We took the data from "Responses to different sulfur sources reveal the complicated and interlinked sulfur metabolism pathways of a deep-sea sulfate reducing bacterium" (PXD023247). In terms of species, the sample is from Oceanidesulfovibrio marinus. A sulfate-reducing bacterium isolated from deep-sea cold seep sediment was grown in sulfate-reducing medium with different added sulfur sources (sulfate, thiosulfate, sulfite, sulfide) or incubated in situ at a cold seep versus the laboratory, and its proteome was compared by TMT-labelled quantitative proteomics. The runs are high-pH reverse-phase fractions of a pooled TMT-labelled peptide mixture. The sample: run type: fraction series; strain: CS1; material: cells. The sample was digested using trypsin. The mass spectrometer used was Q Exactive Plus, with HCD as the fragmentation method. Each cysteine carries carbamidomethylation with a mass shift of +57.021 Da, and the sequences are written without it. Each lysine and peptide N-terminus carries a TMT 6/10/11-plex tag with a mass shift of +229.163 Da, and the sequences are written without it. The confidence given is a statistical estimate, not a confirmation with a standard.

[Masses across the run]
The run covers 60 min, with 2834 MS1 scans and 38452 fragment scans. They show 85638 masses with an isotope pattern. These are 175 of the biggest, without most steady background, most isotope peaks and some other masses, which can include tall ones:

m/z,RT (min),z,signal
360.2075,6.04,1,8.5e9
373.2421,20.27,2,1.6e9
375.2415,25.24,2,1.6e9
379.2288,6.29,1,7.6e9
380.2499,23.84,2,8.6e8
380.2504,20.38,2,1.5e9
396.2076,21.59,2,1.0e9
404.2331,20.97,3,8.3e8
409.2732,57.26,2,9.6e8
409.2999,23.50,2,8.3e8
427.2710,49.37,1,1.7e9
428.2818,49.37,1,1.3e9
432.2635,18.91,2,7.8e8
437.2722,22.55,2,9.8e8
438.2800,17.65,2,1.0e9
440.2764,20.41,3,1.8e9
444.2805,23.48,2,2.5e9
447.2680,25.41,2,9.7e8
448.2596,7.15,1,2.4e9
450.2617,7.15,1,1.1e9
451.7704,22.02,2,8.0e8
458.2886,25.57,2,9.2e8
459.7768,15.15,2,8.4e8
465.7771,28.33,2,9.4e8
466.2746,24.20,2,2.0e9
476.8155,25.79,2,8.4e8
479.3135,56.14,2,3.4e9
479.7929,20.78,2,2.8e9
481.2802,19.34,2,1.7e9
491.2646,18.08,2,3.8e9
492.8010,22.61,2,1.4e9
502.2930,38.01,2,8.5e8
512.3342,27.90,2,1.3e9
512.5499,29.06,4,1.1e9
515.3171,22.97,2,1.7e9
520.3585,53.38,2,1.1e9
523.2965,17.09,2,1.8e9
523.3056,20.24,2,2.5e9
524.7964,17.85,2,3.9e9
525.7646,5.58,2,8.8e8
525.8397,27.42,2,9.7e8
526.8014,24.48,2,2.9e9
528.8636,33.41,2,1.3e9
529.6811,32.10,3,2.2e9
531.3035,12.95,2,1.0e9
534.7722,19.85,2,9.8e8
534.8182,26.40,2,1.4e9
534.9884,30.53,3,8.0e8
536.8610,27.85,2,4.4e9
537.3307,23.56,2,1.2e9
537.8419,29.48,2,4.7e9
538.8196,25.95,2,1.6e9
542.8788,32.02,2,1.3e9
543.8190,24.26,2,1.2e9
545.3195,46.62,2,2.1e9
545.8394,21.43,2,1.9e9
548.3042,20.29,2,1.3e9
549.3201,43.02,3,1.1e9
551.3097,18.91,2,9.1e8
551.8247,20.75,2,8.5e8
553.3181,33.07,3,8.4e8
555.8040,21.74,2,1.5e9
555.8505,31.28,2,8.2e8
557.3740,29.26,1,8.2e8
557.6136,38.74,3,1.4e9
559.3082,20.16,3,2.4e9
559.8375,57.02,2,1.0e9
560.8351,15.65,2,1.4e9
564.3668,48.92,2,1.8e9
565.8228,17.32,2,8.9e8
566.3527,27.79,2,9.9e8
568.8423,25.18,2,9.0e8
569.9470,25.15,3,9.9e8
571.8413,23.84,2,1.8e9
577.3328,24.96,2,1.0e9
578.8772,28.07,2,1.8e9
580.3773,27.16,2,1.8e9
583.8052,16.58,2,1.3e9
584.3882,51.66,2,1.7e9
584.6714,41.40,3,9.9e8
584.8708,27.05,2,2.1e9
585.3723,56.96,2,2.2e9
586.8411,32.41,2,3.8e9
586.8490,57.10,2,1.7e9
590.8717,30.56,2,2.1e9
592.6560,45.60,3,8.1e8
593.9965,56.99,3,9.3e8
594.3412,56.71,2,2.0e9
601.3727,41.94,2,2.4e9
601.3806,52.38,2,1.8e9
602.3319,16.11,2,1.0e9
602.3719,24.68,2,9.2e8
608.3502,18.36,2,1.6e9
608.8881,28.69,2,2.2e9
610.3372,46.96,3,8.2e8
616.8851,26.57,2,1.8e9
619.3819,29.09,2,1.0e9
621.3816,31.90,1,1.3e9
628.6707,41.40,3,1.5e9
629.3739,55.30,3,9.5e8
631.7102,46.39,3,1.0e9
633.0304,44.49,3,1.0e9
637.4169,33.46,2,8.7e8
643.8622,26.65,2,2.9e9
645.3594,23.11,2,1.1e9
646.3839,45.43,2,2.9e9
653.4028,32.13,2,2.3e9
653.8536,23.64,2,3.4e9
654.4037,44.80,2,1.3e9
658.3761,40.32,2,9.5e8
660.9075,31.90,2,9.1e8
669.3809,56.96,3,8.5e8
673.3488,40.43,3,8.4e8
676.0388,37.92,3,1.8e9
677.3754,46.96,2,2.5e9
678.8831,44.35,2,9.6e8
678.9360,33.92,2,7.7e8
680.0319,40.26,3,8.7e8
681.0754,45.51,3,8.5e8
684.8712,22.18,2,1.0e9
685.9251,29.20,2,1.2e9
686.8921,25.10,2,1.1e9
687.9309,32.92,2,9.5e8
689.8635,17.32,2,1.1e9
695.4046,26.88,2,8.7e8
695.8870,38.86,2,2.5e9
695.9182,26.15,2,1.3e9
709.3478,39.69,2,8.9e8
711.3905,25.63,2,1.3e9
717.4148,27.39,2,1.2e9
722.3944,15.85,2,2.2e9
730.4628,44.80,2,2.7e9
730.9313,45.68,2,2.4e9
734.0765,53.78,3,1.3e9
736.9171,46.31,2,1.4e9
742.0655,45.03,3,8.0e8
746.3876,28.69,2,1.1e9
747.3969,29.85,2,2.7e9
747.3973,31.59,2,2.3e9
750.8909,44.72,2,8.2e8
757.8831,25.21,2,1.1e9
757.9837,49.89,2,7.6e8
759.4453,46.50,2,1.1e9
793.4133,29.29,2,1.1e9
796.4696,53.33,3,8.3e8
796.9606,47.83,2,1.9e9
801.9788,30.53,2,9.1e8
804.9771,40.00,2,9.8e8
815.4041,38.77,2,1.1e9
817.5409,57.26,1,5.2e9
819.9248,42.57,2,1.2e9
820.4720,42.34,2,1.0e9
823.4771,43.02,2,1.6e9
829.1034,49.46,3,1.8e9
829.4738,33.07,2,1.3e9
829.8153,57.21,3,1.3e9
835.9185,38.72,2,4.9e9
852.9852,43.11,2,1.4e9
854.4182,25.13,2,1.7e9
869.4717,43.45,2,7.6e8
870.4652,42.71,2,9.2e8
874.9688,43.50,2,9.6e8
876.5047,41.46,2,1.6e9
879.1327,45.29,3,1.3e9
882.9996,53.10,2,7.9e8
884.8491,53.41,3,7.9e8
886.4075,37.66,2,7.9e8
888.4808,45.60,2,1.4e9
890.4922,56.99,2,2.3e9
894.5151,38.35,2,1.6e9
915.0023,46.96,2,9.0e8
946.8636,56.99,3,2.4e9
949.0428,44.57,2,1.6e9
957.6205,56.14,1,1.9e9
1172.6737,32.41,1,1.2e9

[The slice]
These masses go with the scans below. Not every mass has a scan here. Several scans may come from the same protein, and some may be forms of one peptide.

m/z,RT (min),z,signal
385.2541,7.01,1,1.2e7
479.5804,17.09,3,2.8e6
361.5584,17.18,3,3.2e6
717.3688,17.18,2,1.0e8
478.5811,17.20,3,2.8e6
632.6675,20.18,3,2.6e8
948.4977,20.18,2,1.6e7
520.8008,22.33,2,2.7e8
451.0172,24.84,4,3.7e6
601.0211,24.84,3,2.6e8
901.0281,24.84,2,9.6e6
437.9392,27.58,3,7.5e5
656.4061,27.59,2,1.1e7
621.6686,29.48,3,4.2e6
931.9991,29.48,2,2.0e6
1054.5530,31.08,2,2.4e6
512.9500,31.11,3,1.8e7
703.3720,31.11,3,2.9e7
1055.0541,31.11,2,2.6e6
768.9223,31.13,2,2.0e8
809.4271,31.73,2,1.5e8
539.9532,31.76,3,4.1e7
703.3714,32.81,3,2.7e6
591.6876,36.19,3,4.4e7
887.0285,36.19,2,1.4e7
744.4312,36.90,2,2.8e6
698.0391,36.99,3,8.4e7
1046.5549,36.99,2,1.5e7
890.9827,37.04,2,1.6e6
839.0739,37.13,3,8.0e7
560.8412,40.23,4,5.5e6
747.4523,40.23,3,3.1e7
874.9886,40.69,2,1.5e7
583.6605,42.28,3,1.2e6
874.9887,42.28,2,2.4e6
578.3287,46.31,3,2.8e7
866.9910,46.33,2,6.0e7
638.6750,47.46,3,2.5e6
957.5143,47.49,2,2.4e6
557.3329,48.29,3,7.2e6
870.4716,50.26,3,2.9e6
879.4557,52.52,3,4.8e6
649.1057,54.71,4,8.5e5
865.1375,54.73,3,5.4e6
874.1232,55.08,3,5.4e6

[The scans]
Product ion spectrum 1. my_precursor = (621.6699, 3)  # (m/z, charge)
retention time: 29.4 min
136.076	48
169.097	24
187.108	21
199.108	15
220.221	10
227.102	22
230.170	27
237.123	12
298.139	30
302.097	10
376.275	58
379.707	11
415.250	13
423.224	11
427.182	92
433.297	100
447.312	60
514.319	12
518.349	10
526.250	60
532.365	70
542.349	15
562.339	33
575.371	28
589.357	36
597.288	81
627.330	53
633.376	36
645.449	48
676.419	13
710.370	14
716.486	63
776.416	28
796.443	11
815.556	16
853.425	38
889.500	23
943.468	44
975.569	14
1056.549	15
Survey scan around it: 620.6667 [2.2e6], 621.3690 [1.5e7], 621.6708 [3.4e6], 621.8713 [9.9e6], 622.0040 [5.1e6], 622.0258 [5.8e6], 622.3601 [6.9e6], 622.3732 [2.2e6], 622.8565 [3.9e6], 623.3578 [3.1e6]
Ranking:
1. ANPDPEITYADAK (prob. 0.99)
Annotation: 136.076 Imm-Y; 230.170 cleaved tag; 376.275 y1; 415.250 b2; 447.312 y2; 562.339 y3; 627.330 b4; 633.376 y4; 796.443 y5; 853.425 b6

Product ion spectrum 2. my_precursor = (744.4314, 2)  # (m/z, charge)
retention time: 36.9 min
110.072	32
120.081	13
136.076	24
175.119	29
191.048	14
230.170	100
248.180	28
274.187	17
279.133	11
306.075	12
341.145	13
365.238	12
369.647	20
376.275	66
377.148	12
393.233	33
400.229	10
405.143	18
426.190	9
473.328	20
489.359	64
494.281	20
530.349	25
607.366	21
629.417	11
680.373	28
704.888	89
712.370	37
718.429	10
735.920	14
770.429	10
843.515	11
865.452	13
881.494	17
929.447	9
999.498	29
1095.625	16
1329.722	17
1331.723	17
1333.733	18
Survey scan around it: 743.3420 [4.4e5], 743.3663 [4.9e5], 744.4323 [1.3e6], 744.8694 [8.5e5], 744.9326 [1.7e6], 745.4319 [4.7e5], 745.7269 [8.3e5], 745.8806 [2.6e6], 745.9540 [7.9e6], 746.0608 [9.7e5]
Ranking:
1. YTIYNDLK (prob. 0.99)
Annotation: 136.076 Imm-Y; 230.170 cleaved tag; 365.238 a1; 376.275 y1; 393.233 b1; 489.359 y2; 494.281 b2; 607.366 b3; 718.429 y4; 735.920 p-NH3^2; 770.429 b4; 881.494 y5; 999.498 b6; 1095.625 y7

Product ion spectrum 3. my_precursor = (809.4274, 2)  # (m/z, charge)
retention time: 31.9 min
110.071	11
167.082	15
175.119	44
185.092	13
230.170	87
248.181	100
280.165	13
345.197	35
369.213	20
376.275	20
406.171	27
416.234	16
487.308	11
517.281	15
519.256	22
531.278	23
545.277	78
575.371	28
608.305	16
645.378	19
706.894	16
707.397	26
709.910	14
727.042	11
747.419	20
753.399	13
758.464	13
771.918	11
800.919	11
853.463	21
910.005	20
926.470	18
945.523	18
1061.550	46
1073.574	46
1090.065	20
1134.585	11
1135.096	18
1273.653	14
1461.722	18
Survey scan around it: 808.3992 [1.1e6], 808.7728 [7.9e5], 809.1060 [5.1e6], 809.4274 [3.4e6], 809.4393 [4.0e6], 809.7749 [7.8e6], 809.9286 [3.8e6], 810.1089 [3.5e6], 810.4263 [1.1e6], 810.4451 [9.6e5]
Ranking:
1. DAEPGLQVQFER (prob. 0.90)
Annotation: 175.119 y1; 230.170 cleaved tag; 345.197 b1; 416.234 b2; 517.281 a3; 545.277 b3; 800.919 p-NH3^2; 1073.574 y9; 1273.653 y11

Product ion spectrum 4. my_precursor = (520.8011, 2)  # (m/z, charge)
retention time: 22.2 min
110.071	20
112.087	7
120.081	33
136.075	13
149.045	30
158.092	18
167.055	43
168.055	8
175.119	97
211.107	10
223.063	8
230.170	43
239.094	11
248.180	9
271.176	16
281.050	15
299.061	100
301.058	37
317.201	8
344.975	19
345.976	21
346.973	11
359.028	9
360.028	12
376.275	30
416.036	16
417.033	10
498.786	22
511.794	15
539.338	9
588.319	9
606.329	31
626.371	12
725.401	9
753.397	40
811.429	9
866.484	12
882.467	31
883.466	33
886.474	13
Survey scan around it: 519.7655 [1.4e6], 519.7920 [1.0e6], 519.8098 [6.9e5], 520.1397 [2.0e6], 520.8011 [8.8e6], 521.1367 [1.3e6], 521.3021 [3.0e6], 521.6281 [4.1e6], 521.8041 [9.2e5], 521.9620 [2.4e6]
Ranking:
1. SSTTFLR (prob. 0.98)
Annotation: 112.087 Imm-R-NH3; 120.081 Imm-F; 158.092 y1-NH3; 175.119 y1; 230.170 cleaved tag; 271.176 y2-NH3; 317.201 b1; 511.794 p-H2O^2; 588.319 b4-H2O; 606.329 b4; 725.401 a5; 753.397 b5; 866.484 b6

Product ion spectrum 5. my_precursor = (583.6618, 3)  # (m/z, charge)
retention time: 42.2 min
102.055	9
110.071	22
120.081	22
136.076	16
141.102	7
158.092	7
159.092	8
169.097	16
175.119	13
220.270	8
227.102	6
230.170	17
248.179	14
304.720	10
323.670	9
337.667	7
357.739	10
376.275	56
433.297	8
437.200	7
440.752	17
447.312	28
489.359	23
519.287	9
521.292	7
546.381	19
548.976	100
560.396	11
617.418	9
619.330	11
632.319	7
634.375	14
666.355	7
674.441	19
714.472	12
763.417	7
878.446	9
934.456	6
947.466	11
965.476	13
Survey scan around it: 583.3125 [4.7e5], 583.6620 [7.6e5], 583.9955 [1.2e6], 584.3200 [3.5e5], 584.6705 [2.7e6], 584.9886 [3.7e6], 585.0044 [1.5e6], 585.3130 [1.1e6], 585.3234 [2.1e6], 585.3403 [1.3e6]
Ranking:
1. M(ox)LEWETPAVAK (prob. 0.99)
Annotation: 102.055 Imm-E; 159.092 Imm-W; 230.170 cleaved tag; 357.739 y5^2; 376.275 y1; 447.312 y2; 546.381 y3; 617.418 y4; 619.330 b3; 714.472 y5; 934.456 b5

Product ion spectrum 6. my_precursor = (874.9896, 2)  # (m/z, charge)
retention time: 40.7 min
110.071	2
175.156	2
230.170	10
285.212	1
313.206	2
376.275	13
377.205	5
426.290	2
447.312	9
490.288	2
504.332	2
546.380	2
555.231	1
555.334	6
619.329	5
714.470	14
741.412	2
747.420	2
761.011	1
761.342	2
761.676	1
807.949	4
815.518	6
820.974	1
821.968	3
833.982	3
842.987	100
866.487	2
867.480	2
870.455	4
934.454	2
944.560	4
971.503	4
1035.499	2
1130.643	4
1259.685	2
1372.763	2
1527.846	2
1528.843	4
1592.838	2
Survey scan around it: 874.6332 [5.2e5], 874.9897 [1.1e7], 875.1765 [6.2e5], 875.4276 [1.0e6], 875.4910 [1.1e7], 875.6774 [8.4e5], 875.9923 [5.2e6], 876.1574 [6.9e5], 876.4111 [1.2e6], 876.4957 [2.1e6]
Same neutral mass as scan 5, at another charge. The peaks in common include that scan's b3, b5, y1, y2, y3 and y5.
Ranking:
1. M(ox)LEWETPAVAK (prob. 0.99)
Annotation: 230.170 cleaved tag; 376.275 y1; 377.205 b1; 426.290 b2-CH4SO; 447.312 y2; 490.288 b2; 546.380 y3; 555.334 b3-CH4SO; 619.329 b3; 714.470 y5; 741.412 b4-CH4SO; 815.518 y6; 842.987 p-CH4SO^2; 870.455 b5-CH4SO; 934.454 b5; 944.560 y7; 971.503 b6-CH4SO; 1035.499 b6; 1130.643 y8; 1259.685 y9; 1372.763 y10

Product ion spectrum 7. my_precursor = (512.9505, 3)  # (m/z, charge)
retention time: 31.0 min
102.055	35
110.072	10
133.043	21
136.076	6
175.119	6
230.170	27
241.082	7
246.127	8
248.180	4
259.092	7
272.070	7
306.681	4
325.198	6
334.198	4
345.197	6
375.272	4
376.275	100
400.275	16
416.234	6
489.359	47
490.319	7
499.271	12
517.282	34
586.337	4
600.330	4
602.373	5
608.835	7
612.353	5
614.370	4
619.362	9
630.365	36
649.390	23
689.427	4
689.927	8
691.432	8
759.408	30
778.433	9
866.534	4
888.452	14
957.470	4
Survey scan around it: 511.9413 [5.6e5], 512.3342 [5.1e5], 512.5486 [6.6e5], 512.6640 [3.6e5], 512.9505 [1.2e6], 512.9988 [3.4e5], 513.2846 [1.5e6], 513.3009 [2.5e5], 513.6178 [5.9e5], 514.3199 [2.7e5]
Ranking:
1. DATLEECLK (prob. 0.99)
Annotation: 102.055 Imm-E; 133.043 Imm-C(cam); 230.170 cleaved tag; 241.082 int. EE-H2O; 259.092 int. EE; 325.198 y3^2; 345.197 b1; 376.275 y1; 416.234 b2; 489.359 y2; 499.271 b3-H2O; 517.282 b3; 602.373 a4; 612.353 b4-H2O; 630.365 b4; 649.390 y3; 759.408 b5; 778.433 y4; 888.452 b6

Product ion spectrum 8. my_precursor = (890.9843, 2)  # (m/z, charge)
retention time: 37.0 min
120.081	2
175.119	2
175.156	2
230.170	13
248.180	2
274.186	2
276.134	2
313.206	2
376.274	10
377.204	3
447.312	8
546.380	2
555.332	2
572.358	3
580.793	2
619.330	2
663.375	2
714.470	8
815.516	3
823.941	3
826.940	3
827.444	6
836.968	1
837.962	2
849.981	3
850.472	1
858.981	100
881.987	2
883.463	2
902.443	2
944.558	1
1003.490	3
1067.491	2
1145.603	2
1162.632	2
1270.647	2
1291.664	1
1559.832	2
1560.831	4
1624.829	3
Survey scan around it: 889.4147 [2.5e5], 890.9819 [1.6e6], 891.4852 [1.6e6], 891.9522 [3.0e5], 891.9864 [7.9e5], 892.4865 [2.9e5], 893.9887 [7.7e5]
Relative to scan 6, the neutral mass is about 31.99 Da heavier. Shared peaks include scan 6's b1, b3, y1, y2, y3, y5, y6 and y7. Shifted by that mass: that scan's b6 to 1067.491, y8 to 1162.632, y9 to 1291.664.
Ranking:
1. M(ox)LEW(diox)ETPAVAK (prob. 0.90)
Annotation: 230.170 cleaved tag; 376.274 y1; 377.204 b1; 447.312 y2; 546.380 y3; 555.332 b3-CH4SO; 619.330 b3; 714.470 y5; 815.516 y6; 858.981 p-CH4SO^2; 902.443 b5-CH4SO; 944.558 y7; 1003.490 b6-CH4SO; 1067.491 b6; 1145.603 y8-NH3; 1162.632 y8; 1270.647 b9-CH4SO; 1291.664 y9

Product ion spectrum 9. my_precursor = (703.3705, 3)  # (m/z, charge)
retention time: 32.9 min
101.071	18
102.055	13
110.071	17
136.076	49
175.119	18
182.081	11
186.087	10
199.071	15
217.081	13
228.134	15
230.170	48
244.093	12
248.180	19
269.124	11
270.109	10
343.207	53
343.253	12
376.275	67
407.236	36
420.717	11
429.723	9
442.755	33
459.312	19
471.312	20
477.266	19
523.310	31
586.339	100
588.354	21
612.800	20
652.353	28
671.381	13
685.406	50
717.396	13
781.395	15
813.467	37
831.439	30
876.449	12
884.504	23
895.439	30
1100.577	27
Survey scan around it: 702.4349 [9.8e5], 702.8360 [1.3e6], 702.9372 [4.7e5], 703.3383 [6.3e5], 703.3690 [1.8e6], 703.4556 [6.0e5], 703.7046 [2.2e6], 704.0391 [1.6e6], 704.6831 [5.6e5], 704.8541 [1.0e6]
Ranking:
1. GALDVQASEINEEM(ox)K (prob. 0.99)
Annotation: 101.071 Imm-Q; 102.055 Imm-E; 199.071 int. SE-H2O; 217.081 int. SE; 228.134 int. VQ; 230.170 cleaved tag; 244.093 int. NE; 376.275 y1; 459.312 y2-CH4SO; 471.312 b3; 523.310 y2; 586.339 b4; 588.354 y3-CH4SO; 612.800 y8^2; 652.353 y3; 685.406 b5; 717.396 y4-CH4SO; 781.395 y4; 813.467 b6; 831.439 y5-CH4SO; 884.504 b7; 895.439 y5; 1100.577 b9

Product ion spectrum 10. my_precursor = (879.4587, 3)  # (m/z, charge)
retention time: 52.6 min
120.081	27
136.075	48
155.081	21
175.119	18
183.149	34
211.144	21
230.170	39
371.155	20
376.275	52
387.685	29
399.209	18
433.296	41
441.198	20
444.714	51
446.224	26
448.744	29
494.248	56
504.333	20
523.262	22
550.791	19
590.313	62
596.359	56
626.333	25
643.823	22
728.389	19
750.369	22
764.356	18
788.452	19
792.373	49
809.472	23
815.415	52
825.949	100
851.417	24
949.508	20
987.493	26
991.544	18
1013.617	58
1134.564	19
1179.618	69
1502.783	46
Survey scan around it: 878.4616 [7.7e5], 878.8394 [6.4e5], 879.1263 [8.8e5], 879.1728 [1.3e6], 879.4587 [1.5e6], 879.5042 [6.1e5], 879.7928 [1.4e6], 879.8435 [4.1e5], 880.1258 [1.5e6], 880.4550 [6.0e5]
Ranking:
1. HDFVCVIEGGLPTGDGGVYGK as its M+1 isotope (prob. 0.90)
Annotation: 120.081 Imm-F; 136.075 Imm-Y; 183.149 int. LP-CO; 211.144 int. LP; 230.170 cleaved tag; 371.155 int. PTGD; 376.275 y1; 433.296 y2; 444.714 b5^2; 494.248 b6^2; 550.791 b7^2; 590.313 y10^2; 596.359 y3; 643.823 b9^2; 728.389 b4; 809.472 y6; 987.493 b6; 1179.618 y10

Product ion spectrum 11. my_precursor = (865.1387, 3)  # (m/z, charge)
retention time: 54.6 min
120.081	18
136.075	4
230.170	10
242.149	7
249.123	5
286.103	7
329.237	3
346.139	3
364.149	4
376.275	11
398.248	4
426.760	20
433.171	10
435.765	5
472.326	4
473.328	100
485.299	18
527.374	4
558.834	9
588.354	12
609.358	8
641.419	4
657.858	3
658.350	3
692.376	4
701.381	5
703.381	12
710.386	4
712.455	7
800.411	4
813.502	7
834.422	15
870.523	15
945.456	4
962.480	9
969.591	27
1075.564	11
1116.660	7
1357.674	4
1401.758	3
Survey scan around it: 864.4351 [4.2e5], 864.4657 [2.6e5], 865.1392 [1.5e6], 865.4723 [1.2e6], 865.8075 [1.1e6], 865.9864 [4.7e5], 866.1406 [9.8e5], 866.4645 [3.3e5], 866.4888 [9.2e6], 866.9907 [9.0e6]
Ranking:
1. VVVNATGVFTDSVLQMDDPK (prob. 0.99)
Annotation: 120.081 Imm-F; 230.170 cleaved tag; 242.149 int. LQ; 249.123 int. FT; 329.237 b1; 346.139 int. FTD-H2O; 364.149 int. FTD; 376.275 y1; 473.328 y2; 527.374 b3; 588.354 y3; 641.419 b4; 703.381 y4; 712.455 b5; 813.502 b6; 834.422 y5; 870.523 b7; 945.456 y6-NH3; 962.480 y6; 969.591 b8; 1075.564 y7; 1116.660 b9; 1401.758 b12-H2O

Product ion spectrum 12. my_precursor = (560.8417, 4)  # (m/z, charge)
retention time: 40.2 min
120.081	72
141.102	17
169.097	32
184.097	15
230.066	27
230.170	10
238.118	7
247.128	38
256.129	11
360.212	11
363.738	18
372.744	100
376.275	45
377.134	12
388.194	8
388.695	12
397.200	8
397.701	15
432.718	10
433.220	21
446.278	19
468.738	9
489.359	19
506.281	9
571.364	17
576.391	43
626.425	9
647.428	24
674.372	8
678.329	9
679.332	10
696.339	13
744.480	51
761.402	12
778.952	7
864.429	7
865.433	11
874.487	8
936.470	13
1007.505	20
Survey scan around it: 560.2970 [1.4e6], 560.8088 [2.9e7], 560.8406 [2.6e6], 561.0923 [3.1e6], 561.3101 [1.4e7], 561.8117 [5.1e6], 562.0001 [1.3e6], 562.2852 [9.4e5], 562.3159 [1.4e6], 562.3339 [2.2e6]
Ranking:
1. LEVIPIKPCNNQK (prob. 0.90)
Annotation: 230.170 cleaved tag; 376.275 y1; 571.364 b3; 626.425 b7^2; 778.952 y9^2

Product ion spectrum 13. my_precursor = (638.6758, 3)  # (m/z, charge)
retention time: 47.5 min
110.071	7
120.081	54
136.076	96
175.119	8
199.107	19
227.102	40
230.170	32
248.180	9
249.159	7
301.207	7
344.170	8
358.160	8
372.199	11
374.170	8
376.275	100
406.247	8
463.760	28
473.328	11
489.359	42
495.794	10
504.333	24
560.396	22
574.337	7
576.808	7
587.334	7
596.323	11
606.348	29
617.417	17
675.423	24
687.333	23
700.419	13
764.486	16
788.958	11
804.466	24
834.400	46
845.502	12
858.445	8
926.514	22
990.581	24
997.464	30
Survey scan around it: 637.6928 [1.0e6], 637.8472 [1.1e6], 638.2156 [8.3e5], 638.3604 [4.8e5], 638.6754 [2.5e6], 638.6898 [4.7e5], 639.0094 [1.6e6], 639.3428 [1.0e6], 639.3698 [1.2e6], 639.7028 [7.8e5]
Ranking:
1. APECFYIEDALK (prob. 0.99)
Annotation: 120.081 Imm-F; 136.076 Imm-Y; 199.107 int. PE-CO; 227.102 int. PE; 230.170 cleaved tag; 301.207 b1; 358.160 int. IED; 376.275 y1; 489.359 y2; 560.396 y3; 675.423 y4; 687.333 b4; 804.466 y5; 834.400 b5; 997.464 b6

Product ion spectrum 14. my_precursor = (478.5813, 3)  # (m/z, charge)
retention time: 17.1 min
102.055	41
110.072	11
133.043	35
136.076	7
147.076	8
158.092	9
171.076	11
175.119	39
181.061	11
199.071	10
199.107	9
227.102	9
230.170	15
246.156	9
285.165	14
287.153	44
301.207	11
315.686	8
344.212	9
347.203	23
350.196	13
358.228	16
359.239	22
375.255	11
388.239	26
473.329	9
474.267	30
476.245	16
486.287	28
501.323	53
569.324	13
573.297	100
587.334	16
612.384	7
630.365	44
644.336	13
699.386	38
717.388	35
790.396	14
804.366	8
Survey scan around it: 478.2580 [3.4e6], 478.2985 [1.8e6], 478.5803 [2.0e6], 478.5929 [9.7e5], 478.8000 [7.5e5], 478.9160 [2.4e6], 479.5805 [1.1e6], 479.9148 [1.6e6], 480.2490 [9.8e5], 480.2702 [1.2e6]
Ranking:
1. ASIECAPETAR (prob. 0.99)
Annotation: 102.055 Imm-E; 133.043 Imm-C(cam); 158.092 y1-NH3; 175.119 y1; 199.107 int. PE-CO; 227.102 int. PE; 230.170 cleaved tag; 246.156 y2; 287.153 y5^2; 301.207 b1; 347.203 y3; 388.239 b2; 473.329 a3; 476.245 y4; 501.323 b3; 573.297 y5; 630.365 b4; 644.336 y6; 790.396 b5; 804.366 y7
Likely interfering peptide: AGQTEGSVDLAR (3+), giving 358.228 b2; 359.239 y3; 474.267 y4; 486.287 b3; 587.334 b4; 717.388 y7

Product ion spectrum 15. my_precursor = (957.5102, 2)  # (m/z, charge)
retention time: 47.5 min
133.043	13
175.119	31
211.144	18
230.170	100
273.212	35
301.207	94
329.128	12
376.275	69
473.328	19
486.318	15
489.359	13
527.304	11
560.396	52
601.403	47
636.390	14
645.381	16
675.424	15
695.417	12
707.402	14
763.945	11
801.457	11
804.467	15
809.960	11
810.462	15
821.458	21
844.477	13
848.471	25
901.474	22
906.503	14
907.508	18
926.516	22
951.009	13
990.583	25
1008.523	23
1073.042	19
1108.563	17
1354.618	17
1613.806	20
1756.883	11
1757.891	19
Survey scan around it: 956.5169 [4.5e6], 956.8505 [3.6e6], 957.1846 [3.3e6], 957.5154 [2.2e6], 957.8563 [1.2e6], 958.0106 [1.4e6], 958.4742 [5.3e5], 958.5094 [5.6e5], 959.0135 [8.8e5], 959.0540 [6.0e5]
The same neutral mass as scan 13, in a different charge state and at about the same time. Recurring here: scan 13's b1, y1, y2, y3, y4 and y5.
Ranking:
1. APECFYIEDALK (prob. 0.99)
Annotation: 133.043 Imm-C(cam); 230.170 cleaved tag; 273.212 a1; 301.207 b1; 376.275 y1; 489.359 y2; 527.304 b3; 560.396 y3; 675.424 y4; 804.467 y5; 1354.618 b9; 1613.806 y11

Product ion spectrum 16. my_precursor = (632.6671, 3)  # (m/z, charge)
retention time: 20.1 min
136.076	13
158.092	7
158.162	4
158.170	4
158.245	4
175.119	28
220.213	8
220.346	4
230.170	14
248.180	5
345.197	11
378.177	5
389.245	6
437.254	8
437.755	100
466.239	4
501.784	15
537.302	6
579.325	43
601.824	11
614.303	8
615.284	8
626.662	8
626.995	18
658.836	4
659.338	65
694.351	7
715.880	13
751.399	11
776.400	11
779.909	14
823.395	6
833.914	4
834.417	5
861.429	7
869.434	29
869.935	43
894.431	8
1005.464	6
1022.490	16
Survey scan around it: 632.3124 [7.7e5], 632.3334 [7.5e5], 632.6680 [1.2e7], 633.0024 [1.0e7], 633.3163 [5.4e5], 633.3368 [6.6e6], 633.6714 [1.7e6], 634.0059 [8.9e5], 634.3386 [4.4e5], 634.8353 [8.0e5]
Ranking:
1. DKGDQAEDLAGYR (prob. 0.99)
Annotation: 136.076 Imm-Y; 158.092 y1-NH3; 175.119 y1; 230.170 cleaved tag; 345.197 b1; 378.177 y3-NH3; 437.755 b4^2; 466.239 y4; 501.784 b5^2; 537.302 b6^2; 579.325 y5; 601.824 b7^2; 626.662 p-H2O^3; 626.995 p-NH3^3; 659.338 b8^2; 694.351 y6; 715.880 b9^2; 751.399 b10^2; 776.400 y12^2; 779.909 b11^2; 823.395 y7; 894.431 y8; 1005.464 y9-NH3; 1022.490 y9

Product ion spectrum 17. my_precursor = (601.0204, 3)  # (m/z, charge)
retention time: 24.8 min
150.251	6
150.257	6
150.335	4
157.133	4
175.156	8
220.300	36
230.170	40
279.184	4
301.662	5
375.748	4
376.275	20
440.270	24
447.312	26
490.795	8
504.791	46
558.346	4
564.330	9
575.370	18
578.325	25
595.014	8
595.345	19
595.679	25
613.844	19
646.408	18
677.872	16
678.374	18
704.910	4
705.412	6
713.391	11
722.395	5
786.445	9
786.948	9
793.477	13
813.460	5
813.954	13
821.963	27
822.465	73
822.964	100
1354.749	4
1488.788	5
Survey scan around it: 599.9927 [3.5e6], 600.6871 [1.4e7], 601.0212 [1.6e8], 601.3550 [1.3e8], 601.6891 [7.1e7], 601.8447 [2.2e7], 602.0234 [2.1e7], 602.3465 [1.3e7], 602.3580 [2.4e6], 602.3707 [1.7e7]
Ranking:
1. YKEEFAQAK (prob. 0.99)
Annotation: 230.170 cleaved tag; 375.748 b2^2; 376.275 y1; 440.270 b3^2; 447.312 y2; 504.791 b4^2; 558.346 y3-NH3; 575.370 y3; 578.325 b5^2; 595.014 p-H2O^3; 595.345 p-NH3^3; 595.679 p-NH3^3 isotope; 613.844 b6^2; 646.408 y4; 677.872 b7^2; 678.374 b7^2 isotope; 704.910 y8^2; 705.412 y8^2 isotope; 713.391 b8^2; 793.477 y5; 1354.749 b7

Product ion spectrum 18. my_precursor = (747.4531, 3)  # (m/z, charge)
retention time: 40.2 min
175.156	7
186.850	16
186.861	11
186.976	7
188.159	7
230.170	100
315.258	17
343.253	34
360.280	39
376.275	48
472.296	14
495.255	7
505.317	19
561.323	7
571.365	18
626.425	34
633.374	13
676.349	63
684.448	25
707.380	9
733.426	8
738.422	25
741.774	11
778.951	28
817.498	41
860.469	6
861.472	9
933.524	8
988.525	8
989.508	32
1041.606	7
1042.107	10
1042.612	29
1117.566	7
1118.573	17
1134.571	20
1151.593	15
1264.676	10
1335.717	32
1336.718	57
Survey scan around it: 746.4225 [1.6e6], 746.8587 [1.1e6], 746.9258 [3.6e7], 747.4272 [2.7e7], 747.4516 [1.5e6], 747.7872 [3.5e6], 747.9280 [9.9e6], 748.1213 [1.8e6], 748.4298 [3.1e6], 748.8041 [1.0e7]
Same neutral mass as scan 12, at another charge and at about the same time. Shared peaks include that scan's b3, b7^2, y1 and y9^2.
Ranking:
1. LEVIPIKPCNNQK (prob. 0.99)
Annotation: 230.170 cleaved tag; 315.258 a1; 343.253 b1; 376.275 y1; 472.296 b2; 495.255 y6^2; 571.365 b3; 626.425 b7^2; 684.448 b4; 741.774 p-NH3^3; 778.951 y9^2; 989.508 y6

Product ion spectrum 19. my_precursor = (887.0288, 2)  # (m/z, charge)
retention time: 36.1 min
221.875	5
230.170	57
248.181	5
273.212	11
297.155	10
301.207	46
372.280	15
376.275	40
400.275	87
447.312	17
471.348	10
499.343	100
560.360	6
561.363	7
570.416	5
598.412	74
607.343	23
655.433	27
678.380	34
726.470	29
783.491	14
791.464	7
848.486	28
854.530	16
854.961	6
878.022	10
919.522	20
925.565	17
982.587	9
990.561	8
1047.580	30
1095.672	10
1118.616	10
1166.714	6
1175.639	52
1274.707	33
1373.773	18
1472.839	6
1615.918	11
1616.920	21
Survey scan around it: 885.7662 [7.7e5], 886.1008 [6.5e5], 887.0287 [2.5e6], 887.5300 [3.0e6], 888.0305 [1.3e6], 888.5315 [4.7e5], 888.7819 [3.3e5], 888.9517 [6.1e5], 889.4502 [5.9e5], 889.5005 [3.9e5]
Ranking:
1. AVVVGAGAAGIACAK (prob. 0.99)
Annotation: 230.170 cleaved tag; 273.212 a1; 301.207 b1; 372.280 a2; 376.275 y1; 400.275 b2; 447.312 y2; 471.348 a3; 499.343 b3; 570.416 a4; 598.412 b4; 607.343 y3; 655.433 b5; 678.380 y4; 726.470 b6; 783.491 b7; 791.464 y5; 848.486 y6; 854.530 b8; 878.022 p-H2O^2; 919.522 y7; 925.565 b9; 982.587 b10; 990.561 y8; 1047.580 y9; 1095.672 b11; 1118.616 y10; 1166.714 b12; 1175.639 y11; 1274.707 y12; 1373.773 y13; 1472.839 y14

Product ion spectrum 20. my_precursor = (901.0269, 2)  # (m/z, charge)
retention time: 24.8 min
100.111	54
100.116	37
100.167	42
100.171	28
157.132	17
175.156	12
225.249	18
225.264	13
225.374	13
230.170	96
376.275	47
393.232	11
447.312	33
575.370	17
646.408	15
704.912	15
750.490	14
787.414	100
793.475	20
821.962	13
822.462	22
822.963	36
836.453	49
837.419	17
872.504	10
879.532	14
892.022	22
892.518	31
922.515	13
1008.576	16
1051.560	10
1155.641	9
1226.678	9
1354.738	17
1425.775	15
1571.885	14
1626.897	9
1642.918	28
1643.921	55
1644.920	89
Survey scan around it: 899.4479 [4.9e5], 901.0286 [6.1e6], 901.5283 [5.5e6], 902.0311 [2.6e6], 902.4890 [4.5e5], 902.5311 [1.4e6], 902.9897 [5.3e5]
The same neutral mass as scan 17, in a different charge state and at about the same time. Shared peaks include that scan's b7, y1, y2, y3, y4, y5 and y8^2.
Ranking:
1. YKEEFAQAK (prob. 0.99)
Annotation: 230.170 cleaved tag; 376.275 y1; 393.232 b1; 447.312 y2; 575.370 y3; 646.408 y4; 704.912 y8^2; 750.490 b2; 793.475 y5; 879.532 b3; 892.022 p-H2O^2; 892.518 p-NH3^2; 922.515 y6; 1008.576 b4; 1051.560 y7; 1155.641 b5; 1226.678 b6; 1354.738 b7; 1425.775 b8

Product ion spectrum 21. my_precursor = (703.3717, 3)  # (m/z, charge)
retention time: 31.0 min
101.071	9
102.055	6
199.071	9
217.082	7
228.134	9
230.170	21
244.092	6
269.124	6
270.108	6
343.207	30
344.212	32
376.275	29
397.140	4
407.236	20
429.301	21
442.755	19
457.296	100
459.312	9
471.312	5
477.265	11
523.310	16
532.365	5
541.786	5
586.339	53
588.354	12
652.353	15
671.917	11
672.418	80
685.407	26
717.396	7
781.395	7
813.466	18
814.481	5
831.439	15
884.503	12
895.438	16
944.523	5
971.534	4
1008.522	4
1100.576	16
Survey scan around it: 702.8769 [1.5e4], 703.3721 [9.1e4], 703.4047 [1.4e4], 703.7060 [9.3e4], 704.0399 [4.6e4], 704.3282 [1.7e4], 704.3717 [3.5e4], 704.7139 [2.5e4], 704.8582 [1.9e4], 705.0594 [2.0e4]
Same precursor as scan 9, but 2 min earlier. Recurring here: scan 9's b6, b7, b9, y1, y2, y3, y4 and y5.
Ranking:
1. GALDVQASEINEEM(ox)K (prob. 0.99)
Annotation: 101.071 Imm-Q; 102.055 Imm-E; 230.170 cleaved tag; 376.275 y1; 459.312 y2-CH4SO; 471.312 b3; 523.310 y2; 586.339 b4; 588.354 y3-CH4SO; 652.353 y3; 685.407 b5; 717.396 y4-CH4SO; 781.395 y4; 813.466 b6; 831.439 y5-CH4SO; 884.503 b7; 895.438 y5; 944.523 y6-CH4SO; 971.534 b8; 1008.522 y6; 1100.576 b9

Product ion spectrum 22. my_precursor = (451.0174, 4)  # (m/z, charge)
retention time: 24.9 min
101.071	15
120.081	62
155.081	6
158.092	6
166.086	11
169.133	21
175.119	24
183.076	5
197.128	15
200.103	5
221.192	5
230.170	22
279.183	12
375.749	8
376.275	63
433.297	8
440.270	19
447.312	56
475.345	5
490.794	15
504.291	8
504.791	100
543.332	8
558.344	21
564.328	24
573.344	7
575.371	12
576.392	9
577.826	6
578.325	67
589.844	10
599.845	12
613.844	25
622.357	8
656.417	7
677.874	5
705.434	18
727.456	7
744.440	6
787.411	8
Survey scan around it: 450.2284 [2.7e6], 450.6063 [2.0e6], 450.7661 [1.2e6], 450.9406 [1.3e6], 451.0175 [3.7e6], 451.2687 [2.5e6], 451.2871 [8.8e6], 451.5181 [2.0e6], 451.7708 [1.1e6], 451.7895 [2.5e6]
Same neutral mass as scan 17, in a different charge state and at about the same time. Recurring here: that scan's b3^2, b4^2, b5^2, b6^2, b7^2, y1, y2 and y3.
Ranking:
1. YKEEFAQAK (prob. 0.99)
Annotation: 101.071 Imm-Q; 120.081 Imm-F; 200.103 int. AQ; 230.170 cleaved tag; 375.749 b2^2; 376.275 y1; 440.270 b3^2; 447.312 y2; 504.791 b4^2; 558.344 y3-NH3; 575.371 y3; 578.325 b5^2; 613.844 b6^2; 677.874 b7^2

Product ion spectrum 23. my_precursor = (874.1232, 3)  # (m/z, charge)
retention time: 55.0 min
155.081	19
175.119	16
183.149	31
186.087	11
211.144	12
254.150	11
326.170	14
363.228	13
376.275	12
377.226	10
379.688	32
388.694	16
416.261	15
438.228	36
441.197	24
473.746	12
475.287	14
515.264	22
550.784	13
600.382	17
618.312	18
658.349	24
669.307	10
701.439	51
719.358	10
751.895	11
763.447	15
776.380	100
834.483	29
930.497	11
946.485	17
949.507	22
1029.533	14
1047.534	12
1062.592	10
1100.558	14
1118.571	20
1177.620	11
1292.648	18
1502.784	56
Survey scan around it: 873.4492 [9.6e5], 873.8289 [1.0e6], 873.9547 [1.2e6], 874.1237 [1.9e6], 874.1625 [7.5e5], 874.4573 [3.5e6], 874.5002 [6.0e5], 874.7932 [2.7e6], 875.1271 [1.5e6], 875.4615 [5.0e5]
Ranking:
1. AAMDTGVATAPIDDLDAYALQLR (prob. 0.99)
Annotation: 175.119 y1; 183.149 int. PI-CO; 211.144 int. PI; 326.170 int. PID; 416.261 y3; 441.197 int. PIDD; 475.287 a3; 600.382 y5; 618.312 b4; 669.307 int. PIDDLD; 719.358 b5; 751.895 y13^2; 763.447 y6; 776.380 b6; 834.483 y7; 946.485 b8; 949.507 y8; 1047.534 b9; 1062.592 y9; 1100.558 b10-H2O; 1118.571 b10; 1177.620 y10; 1292.648 y11; 1502.784 y13

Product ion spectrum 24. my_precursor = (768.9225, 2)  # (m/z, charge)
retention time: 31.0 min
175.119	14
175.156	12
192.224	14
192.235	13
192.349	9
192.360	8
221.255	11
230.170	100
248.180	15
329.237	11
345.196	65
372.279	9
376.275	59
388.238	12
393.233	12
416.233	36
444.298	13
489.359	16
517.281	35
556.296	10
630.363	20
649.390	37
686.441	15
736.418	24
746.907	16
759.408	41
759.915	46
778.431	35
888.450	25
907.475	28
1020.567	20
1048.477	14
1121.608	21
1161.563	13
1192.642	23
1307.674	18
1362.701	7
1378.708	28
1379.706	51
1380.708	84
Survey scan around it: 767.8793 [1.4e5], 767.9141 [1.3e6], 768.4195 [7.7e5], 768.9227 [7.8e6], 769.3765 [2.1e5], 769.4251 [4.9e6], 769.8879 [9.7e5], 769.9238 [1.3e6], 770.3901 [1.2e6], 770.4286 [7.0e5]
The same neutral mass as scan 7, in a different charge state and at about the same time. Recurring here: that scan's b3, b4, b5, b6, y1, y2, y3 and y4.
Ranking:
1. DATLEECLK (prob. 0.99)
Annotation: 230.170 cleaved tag; 345.196 b1; 376.275 y1; 388.238 a2; 416.233 b2; 489.359 y2; 517.281 b3; 630.363 b4; 649.390 y3; 759.408 b5; 759.915 p-H2O^2; 778.431 y4; 888.450 b6; 907.475 y5; 1020.567 y6; 1048.477 b7; 1121.608 y7; 1161.563 b8; 1192.642 y8

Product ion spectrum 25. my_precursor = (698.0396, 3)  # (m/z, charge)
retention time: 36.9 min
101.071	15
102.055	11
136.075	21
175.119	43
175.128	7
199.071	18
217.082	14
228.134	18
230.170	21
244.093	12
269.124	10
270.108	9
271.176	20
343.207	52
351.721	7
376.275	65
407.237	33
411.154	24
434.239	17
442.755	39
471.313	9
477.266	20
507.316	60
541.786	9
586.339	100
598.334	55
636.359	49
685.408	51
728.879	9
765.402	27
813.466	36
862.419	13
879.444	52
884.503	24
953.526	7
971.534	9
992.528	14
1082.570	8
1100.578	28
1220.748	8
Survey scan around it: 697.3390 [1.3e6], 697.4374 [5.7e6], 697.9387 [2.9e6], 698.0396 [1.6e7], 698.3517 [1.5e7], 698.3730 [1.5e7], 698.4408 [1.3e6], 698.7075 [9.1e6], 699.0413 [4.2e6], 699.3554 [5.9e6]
Compared with scan 9, this peptide measures about 15.99 Da lighter. Recurring here: that scan's b3, b4, b5, b6, b7, b9 and y1. Shifted by that mass: scan 9's y2 to 507.316, y3 to 636.359, y4 to 765.402, y5 to 879.444.
Ranking:
1. GALDVQASEINEEMK (prob. 0.99)
Annotation: 101.071 Imm-Q; 102.055 Imm-E; 199.071 int. SE-H2O; 217.082 int. SE; 228.134 int. VQ; 230.170 cleaved tag; 244.093 int. NE; 376.275 y1; 471.313 b3; 507.316 y2; 586.339 b4; 636.359 y3; 685.408 b5; 765.402 y4; 813.466 b6; 862.419 y5-NH3; 879.444 y5; 884.503 b7; 953.526 b8-H2O; 971.534 b8; 992.528 y6; 1082.570 b9-H2O; 1100.578 b9

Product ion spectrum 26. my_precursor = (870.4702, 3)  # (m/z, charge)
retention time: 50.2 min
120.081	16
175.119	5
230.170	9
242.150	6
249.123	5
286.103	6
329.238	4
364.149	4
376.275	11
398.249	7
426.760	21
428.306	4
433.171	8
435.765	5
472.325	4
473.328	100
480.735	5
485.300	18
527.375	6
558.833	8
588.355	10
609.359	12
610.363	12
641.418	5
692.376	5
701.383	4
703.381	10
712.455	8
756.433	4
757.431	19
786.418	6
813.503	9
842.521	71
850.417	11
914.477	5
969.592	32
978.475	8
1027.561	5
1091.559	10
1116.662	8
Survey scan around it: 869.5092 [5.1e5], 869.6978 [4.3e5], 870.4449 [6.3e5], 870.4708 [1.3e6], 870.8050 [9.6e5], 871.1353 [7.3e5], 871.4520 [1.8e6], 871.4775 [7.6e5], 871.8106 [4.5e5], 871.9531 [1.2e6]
Compared with scan 11, the neutral mass is about 15.99 Da heavier. Recurring here: scan 11's b5, b6, b8, b9, y1, y2, y3 and y4. Moved by the same mass: scan 11's y5 to 850.417, y6 to 978.475, y7 to 1091.559.
Ranking:
1. VVVNATGVFTDSVLQM(ox)DDPK (prob. 0.99)
Annotation: 120.081 Imm-F; 230.170 cleaved tag; 242.150 int. LQ; 249.123 int. FT; 329.238 b1; 364.149 int. FTD; 376.275 y1; 428.306 b2; 473.328 y2; 480.735 y6-H2O^2; 527.375 b3; 588.355 y3; 641.418 b4; 703.381 y4; 712.455 b5; 786.418 y5-CH4SO; 813.503 b6; 850.417 y5; 914.477 y6-CH4SO; 969.592 b8; 978.475 y6; 1027.561 y7-CH4SO; 1091.559 y7; 1116.662 b9

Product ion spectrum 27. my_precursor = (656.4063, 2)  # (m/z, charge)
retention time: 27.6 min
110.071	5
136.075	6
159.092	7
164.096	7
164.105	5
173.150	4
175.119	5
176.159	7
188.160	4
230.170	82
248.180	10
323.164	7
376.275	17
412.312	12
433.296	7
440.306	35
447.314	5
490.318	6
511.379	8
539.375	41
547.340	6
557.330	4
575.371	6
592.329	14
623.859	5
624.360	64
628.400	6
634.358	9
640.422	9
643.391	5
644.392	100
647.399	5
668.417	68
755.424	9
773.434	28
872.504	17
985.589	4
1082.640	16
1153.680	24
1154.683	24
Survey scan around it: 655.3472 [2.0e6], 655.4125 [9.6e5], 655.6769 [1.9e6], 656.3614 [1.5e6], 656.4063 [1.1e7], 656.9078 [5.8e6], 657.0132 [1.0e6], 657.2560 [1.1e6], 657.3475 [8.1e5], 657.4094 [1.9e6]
Ranking:
1. PLVEPGGGK (prob. 0.99)
Annotation: 230.170 cleaved tag; 376.275 y1; 412.312 a2; 433.296 y2; 440.306 b2; 490.318 y3; 511.379 a3; 539.375 b3; 547.340 y4; 640.422 a4; 644.392 y5; 647.399 p-H2O^2; 668.417 b4; 755.424 y6-H2O; 773.434 y6; 872.504 y7; 985.589 y8

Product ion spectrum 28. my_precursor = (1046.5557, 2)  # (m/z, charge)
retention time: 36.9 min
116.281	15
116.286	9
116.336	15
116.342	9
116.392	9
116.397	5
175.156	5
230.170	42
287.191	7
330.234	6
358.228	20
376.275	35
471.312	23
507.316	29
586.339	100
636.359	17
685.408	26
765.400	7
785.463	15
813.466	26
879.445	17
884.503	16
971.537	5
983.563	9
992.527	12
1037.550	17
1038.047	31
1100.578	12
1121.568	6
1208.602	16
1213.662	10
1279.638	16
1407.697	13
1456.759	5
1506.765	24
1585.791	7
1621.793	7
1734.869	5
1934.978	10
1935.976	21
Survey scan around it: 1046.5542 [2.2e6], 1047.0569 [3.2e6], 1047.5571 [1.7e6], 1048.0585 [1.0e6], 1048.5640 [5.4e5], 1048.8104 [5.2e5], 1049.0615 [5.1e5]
Same neutral mass as scan 25, at another charge and at about the same time. The peaks in common include that scan's b8, b9, y1, y2, y3, y4, y5 and y6.
Ranking:
1. GALDVQASEINEEMK (prob. 0.99)
Annotation: 230.170 cleaved tag; 287.191 b1; 330.234 a2; 358.228 b2; 376.275 y1; 471.312 b3; 507.316 y2; 586.339 b4; 636.359 y3; 685.408 b5; 765.400 y4; 813.466 b6; 879.445 y5; 884.503 b7; 971.537 b8; 992.527 y6; 1037.550 p-H2O^2; 1038.047 p-NH3^2; 1100.578 b9; 1121.568 y7; 1208.602 y8; 1213.662 b10; 1279.638 y9; 1407.697 y10; 1456.759 b12; 1506.765 y11; 1585.791 b13; 1621.793 y12; 1734.869 y13

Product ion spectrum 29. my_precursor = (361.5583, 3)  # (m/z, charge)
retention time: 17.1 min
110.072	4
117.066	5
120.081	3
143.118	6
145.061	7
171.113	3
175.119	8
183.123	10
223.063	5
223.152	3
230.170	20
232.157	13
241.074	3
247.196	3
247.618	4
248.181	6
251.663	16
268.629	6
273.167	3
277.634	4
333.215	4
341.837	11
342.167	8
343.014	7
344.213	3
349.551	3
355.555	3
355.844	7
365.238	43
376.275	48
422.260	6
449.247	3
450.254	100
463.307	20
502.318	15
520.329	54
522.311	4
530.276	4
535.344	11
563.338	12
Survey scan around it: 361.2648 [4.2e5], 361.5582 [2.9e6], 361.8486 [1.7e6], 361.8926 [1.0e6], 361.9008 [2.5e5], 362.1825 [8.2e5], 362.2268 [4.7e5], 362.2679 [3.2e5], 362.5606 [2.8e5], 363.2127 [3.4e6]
Ranking: no peptide assigned

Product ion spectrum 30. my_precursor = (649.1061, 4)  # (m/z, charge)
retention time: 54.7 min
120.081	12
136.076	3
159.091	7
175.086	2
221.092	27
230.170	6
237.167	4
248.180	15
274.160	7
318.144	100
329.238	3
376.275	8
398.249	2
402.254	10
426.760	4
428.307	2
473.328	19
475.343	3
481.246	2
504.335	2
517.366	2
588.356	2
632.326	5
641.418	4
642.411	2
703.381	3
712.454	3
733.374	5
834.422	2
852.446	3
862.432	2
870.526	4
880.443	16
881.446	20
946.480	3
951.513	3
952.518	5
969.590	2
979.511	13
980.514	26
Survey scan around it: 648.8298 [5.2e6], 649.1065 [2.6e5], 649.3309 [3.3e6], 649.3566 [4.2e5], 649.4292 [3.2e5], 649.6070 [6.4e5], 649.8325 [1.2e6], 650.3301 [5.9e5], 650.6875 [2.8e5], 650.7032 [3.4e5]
Same neutral mass as scan 11, at another charge and at about the same time. Recurring here: scan 11's b5, b7, b8, y1, y2, y3, y4 and y5.
Ranking:
1. VVVNATGVFTDSVLQMDDPK (prob. 0.99)
Annotation: 120.081 Imm-F; 230.170 cleaved tag; 237.167 y2^2; 329.238 b1; 376.275 y1; 428.307 b2; 473.328 y2; 588.356 y3; 641.418 b4; 703.381 y4; 712.454 b5; 834.422 y5; 870.526 b7; 969.590 b8

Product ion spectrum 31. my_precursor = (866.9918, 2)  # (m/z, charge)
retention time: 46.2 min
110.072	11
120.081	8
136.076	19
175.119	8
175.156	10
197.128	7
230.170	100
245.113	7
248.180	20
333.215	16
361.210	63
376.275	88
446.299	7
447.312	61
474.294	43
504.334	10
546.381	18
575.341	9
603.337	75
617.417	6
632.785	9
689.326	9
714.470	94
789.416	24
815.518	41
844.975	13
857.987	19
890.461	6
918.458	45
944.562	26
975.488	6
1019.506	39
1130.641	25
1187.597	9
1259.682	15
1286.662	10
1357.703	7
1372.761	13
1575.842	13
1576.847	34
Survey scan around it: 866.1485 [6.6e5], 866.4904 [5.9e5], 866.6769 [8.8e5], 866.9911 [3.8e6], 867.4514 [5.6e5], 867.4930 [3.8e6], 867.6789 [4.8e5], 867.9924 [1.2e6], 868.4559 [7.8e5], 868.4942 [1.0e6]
Against scan 5, the neutral mass is about 15.99 Da lighter. The peaks in common include scan 5's y1, y2, y3, y4 and y5. Moved by the same mass: scan 5's b3 to 603.337, b5 to 918.458.
Ranking:
1. MLEWETPAVAK (prob. 0.99)
Annotation: 230.170 cleaved tag; 333.215 a1; 361.210 b1; 376.275 y1; 446.299 a2; 447.312 y2; 474.294 b2; 546.381 y3; 575.341 a3; 603.337 b3; 617.417 y4; 714.470 y5; 789.416 b4; 815.518 y6; 857.987 p-H2O^2; 890.461 a5; 918.458 b5; 944.562 y7; 1019.506 b6; 1130.641 y8; 1187.597 b8; 1259.682 y9; 1286.662 b9; 1357.703 b10; 1372.761 y10

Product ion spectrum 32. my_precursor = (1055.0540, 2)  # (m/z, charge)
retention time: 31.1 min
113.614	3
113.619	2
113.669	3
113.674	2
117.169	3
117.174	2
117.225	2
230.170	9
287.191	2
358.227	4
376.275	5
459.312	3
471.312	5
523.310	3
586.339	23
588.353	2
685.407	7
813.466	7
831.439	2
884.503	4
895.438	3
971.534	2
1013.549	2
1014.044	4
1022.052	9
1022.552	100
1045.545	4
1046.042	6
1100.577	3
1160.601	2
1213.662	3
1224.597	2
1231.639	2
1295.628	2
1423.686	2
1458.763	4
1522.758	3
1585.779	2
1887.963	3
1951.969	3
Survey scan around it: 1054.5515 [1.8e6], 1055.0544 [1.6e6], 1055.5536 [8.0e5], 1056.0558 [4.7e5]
Ranking:
1. GALDVQASEINEEM(ox)K as its M+1 isotope (prob. 0.99)
Annotation: 230.170 cleaved tag; 287.191 b1; 358.227 b2; 376.275 y1; 459.312 y2-CH4SO; 471.312 b3; 523.310 y2; 586.339 b4; 588.353 y3-CH4SO; 685.407 b5; 813.466 b6; 831.439 y5-CH4SO; 884.503 b7; 895.438 y5; 971.534 b8; 1022.552 p-CH4SO^2; 1045.545 p-H2O^2; 1046.042 p-NH3^2; 1100.577 b9; 1160.601 y8-CH4SO; 1213.662 b10; 1224.597 y8; 1231.639 y9-CH4SO; 1295.628 y9; 1423.686 y10; 1458.763 y11-CH4SO; 1522.758 y11; 1585.779 b13

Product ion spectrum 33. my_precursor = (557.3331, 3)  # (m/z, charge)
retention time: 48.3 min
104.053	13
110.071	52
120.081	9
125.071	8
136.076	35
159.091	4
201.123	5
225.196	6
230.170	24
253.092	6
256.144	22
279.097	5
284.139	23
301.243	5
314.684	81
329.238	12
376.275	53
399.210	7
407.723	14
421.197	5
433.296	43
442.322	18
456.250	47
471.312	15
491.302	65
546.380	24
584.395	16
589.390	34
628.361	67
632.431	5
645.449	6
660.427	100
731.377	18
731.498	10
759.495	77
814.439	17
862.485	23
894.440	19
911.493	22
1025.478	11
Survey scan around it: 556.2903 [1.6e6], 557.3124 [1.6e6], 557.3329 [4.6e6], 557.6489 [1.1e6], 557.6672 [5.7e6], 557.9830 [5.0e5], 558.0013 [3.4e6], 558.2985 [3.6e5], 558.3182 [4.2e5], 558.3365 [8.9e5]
Ranking:
1. VLFAVPWHDK (prob. 0.99)
Annotation: 110.071 Imm-H; 120.081 Imm-F; 159.091 Imm-W; 230.170 cleaved tag; 253.092 int. HD; 256.144 int. PW-CO; 284.139 int. PW; 301.243 a1; 314.684 y3^2; 329.238 b1; 376.275 y1; 399.210 y4-NH3^2; 407.723 y4^2; 421.197 int. PWH; 442.322 b2; 456.250 y5^2; 491.302 y2; 589.390 b3; 628.361 y3; 632.431 a4; 660.427 b4; 731.498 a5; 759.495 b5; 814.439 y4; 911.493 y5

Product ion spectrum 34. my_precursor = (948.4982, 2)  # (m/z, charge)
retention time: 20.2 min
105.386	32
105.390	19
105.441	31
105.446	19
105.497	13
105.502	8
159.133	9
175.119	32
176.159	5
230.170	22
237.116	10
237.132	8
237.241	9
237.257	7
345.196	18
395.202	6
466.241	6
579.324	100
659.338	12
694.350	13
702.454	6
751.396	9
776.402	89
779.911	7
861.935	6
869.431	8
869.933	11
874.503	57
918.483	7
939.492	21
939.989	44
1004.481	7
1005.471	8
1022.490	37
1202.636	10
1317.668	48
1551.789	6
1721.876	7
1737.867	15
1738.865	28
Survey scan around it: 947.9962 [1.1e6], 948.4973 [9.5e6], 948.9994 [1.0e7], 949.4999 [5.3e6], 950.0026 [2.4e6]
Same neutral mass as scan 16, at another charge and at about the same time. Recurring here: scan 16's b10^2, b11^2, y1, y4, y5, y6, y9 and y12^2.
Ranking:
1. DKGDQAEDLAGYR (prob. 0.99)
Annotation: 175.119 y1; 230.170 cleaved tag; 345.196 b1; 395.202 y3; 466.241 y4; 579.324 y5; 659.338 b8^2; 694.350 y6; 702.454 b2; 751.396 b10^2; 776.402 y12^2; 779.911 b11^2; 874.503 b4; 939.492 p-H2O^2; 939.989 p-NH3^2; 1004.481 y9-H2O; 1005.471 y9-NH3; 1022.490 y9; 1202.636 b7; 1317.668 b8; 1551.789 y12; 1721.876 b12

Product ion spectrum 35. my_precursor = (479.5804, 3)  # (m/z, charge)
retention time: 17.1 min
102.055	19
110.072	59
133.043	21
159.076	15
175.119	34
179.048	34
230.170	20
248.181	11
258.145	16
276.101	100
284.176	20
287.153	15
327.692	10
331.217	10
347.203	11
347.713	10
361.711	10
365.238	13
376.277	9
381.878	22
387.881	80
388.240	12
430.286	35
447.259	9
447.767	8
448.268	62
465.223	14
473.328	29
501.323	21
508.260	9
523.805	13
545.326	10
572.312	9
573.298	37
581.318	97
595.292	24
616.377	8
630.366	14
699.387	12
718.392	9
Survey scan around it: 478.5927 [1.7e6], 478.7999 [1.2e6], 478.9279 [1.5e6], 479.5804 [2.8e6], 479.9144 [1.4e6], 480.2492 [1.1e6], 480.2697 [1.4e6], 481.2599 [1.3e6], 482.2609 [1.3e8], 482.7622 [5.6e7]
Ranking:
1. ASIECAPETAR as its M+3 isotope (prob. 0.90)
Annotation: 102.055 Imm-E; 133.043 Imm-C(cam); 175.119 y1; 230.170 cleaved tag; 287.153 y5^2; 347.203 y3; 388.240 b2; 473.328 a3; 501.323 b3; 573.298 y5; 630.366 b4

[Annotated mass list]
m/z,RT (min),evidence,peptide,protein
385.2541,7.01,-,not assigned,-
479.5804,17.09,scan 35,ASIECAPETAR as its M+3 isotope,Glycerol-3-phosphate dehydrogenase/oxidase (A0ABX6NJK8)
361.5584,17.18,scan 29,not assigned,-
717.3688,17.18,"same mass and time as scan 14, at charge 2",ASIECAPETAR,Glycerol-3-phosphate dehydrogenase/oxidase (A0ABX6NJK8)
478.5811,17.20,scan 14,ASIECAPETAR,Glycerol-3-phosphate dehydrogenase/oxidase (A0ABX6NJK8)
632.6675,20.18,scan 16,DKGDQAEDLAGYR,Transcriptional regulator (A0A6P1ZN94)
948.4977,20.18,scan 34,DKGDQAEDLAGYR,Transcriptional regulator (A0A6P1ZN94)
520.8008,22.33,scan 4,SSTTFLR,Transcriptional regulator (A0A6P1ZN94)
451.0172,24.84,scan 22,YKEEFAQAK,Malate dehydrogenase (A0A6P1ZBZ7)
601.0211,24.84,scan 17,YKEEFAQAK,Malate dehydrogenase (A0A6P1ZBZ7)
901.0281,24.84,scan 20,YKEEFAQAK,Malate dehydrogenase (A0A6P1ZBZ7)
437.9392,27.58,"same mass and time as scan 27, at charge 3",PLVEPGGGK,Glycerol-3-phosphate dehydrogenase/oxidase (A0ABX6NJK8)
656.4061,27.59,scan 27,PLVEPGGGK,Glycerol-3-phosphate dehydrogenase/oxidase (A0ABX6NJK8)
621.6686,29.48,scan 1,ANPDPEITYADAK,Malate dehydrogenase (A0A6P1ZBZ7)
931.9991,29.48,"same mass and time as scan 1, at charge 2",ANPDPEITYADAK,Malate dehydrogenase (A0A6P1ZBZ7)
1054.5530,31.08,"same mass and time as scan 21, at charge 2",GALDVQASEINEEM(ox)K,Malate dehydrogenase (A0A6P1ZBZ7)
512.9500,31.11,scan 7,DATLEECLK,Malate dehydrogenase (A0A6P1ZBZ7)
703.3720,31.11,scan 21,GALDVQASEINEEM(ox)K,Malate dehydrogenase (A0A6P1ZBZ7)
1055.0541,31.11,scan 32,GALDVQASEINEEM(ox)K as its M+1 isotope,Malate dehydrogenase (A0A6P1ZBZ7)
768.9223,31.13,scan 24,DATLEECLK,Malate dehydrogenase (A0A6P1ZBZ7)
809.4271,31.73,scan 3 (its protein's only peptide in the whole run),DAEPGLQVQFER,glnS (rests on one peptide)
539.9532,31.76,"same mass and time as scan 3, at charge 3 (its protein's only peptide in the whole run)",DAEPGLQVQFER,glnS (rests on one peptide)
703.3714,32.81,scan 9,GALDVQASEINEEM(ox)K,Malate dehydrogenase (A0A6P1ZBZ7)
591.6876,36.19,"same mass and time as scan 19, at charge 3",AVVVGAGAAGIACAK,Malate dehydrogenase (A0A6P1ZBZ7)
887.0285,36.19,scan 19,AVVVGAGAAGIACAK,Malate dehydrogenase (A0A6P1ZBZ7)
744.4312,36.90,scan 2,YTIYNDLK,Transcriptional regulator (A0A6P1ZN94)
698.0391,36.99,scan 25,GALDVQASEINEEMK,Malate dehydrogenase (A0A6P1ZBZ7)
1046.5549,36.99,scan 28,GALDVQASEINEEMK,Malate dehydrogenase (A0A6P1ZBZ7)
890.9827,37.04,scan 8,M(ox)LEW(diox)ETPAVAK,Malate dehydrogenase (A0A6P1ZBZ7)
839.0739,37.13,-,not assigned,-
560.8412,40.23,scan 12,LEVIPIKPCNNQK,Malate dehydrogenase (A0A6P1ZBZ7)
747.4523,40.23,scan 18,LEVIPIKPCNNQK,Malate dehydrogenase (A0A6P1ZBZ7)
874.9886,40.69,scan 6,M(ox)LEWETPAVAK,Malate dehydrogenase (A0A6P1ZBZ7)
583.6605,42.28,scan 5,M(ox)LEWETPAVAK,Malate dehydrogenase (A0A6P1ZBZ7)
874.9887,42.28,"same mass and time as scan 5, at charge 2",M(ox)LEWETPAVAK,Malate dehydrogenase (A0A6P1ZBZ7)
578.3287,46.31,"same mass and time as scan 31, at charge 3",MLEWETPAVAK,Malate dehydrogenase (A0A6P1ZBZ7)
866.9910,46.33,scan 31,MLEWETPAVAK,Malate dehydrogenase (A0A6P1ZBZ7)
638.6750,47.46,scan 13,APECFYIEDALK,Malate dehydrogenase (A0A6P1ZBZ7)
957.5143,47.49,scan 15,APECFYIEDALK,Malate dehydrogenase (A0A6P1ZBZ7)
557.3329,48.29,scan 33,VLFAVPWHDK,Glycerol-3-phosphate dehydrogenase/oxidase (A0ABX6NJK8)
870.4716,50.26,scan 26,VVVNATGVFTDSVLQM(ox)DDPK,Glycerol-3-phosphate dehydrogenase/oxidase (A0ABX6NJK8)
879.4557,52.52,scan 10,HDFVCVIEGGLPTGDGGVYGK as its M+1 isotope,cytochrome-c3 hydrogenase (A0A6P1ZIM3)
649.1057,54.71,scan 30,VVVNATGVFTDSVLQMDDPK,Glycerol-3-phosphate dehydrogenase/oxidase (A0ABX6NJK8)
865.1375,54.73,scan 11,VVVNATGVFTDSVLQMDDPK,Glycerol-3-phosphate dehydrogenase/oxidase (A0ABX6NJK8)
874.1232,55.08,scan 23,AAMDTGVATAPIDDLDAYALQLR,Malate dehydrogenase (A0A6P1ZBZ7)

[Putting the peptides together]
- Scans 1, 5, 6, 7, 8, 9, 12, 13, 15, 17, 18, 19, 20, 21, 22, 23, 24, 25, 28, 31 and 32: 9 peptides of Malate dehydrogenase (DQK91_21620, A0A6P1ZBZ7). These scans cover residues 21-33, 140-151, 190-204, 235-252, 284-296, 327-341 and 385-418 of its 436 residues.
- Scans 2, 4, 16 and 34: 3 peptides of Transcriptional regulator (DQK91_02595, A0A6P1ZN94). These scans cover residues 67-79, 89-95 and 200-207 of its 215 residues.
- Scans 11, 14, 26, 27, 30, 33 and 35: 4 peptides of Glycerol-3-phosphate dehydrogenase/oxidase (E8L03_18780, A0ABX6NJK8). These scans cover residues 219-238, 274-283, 336-344 and 479-489 of its 519 residues.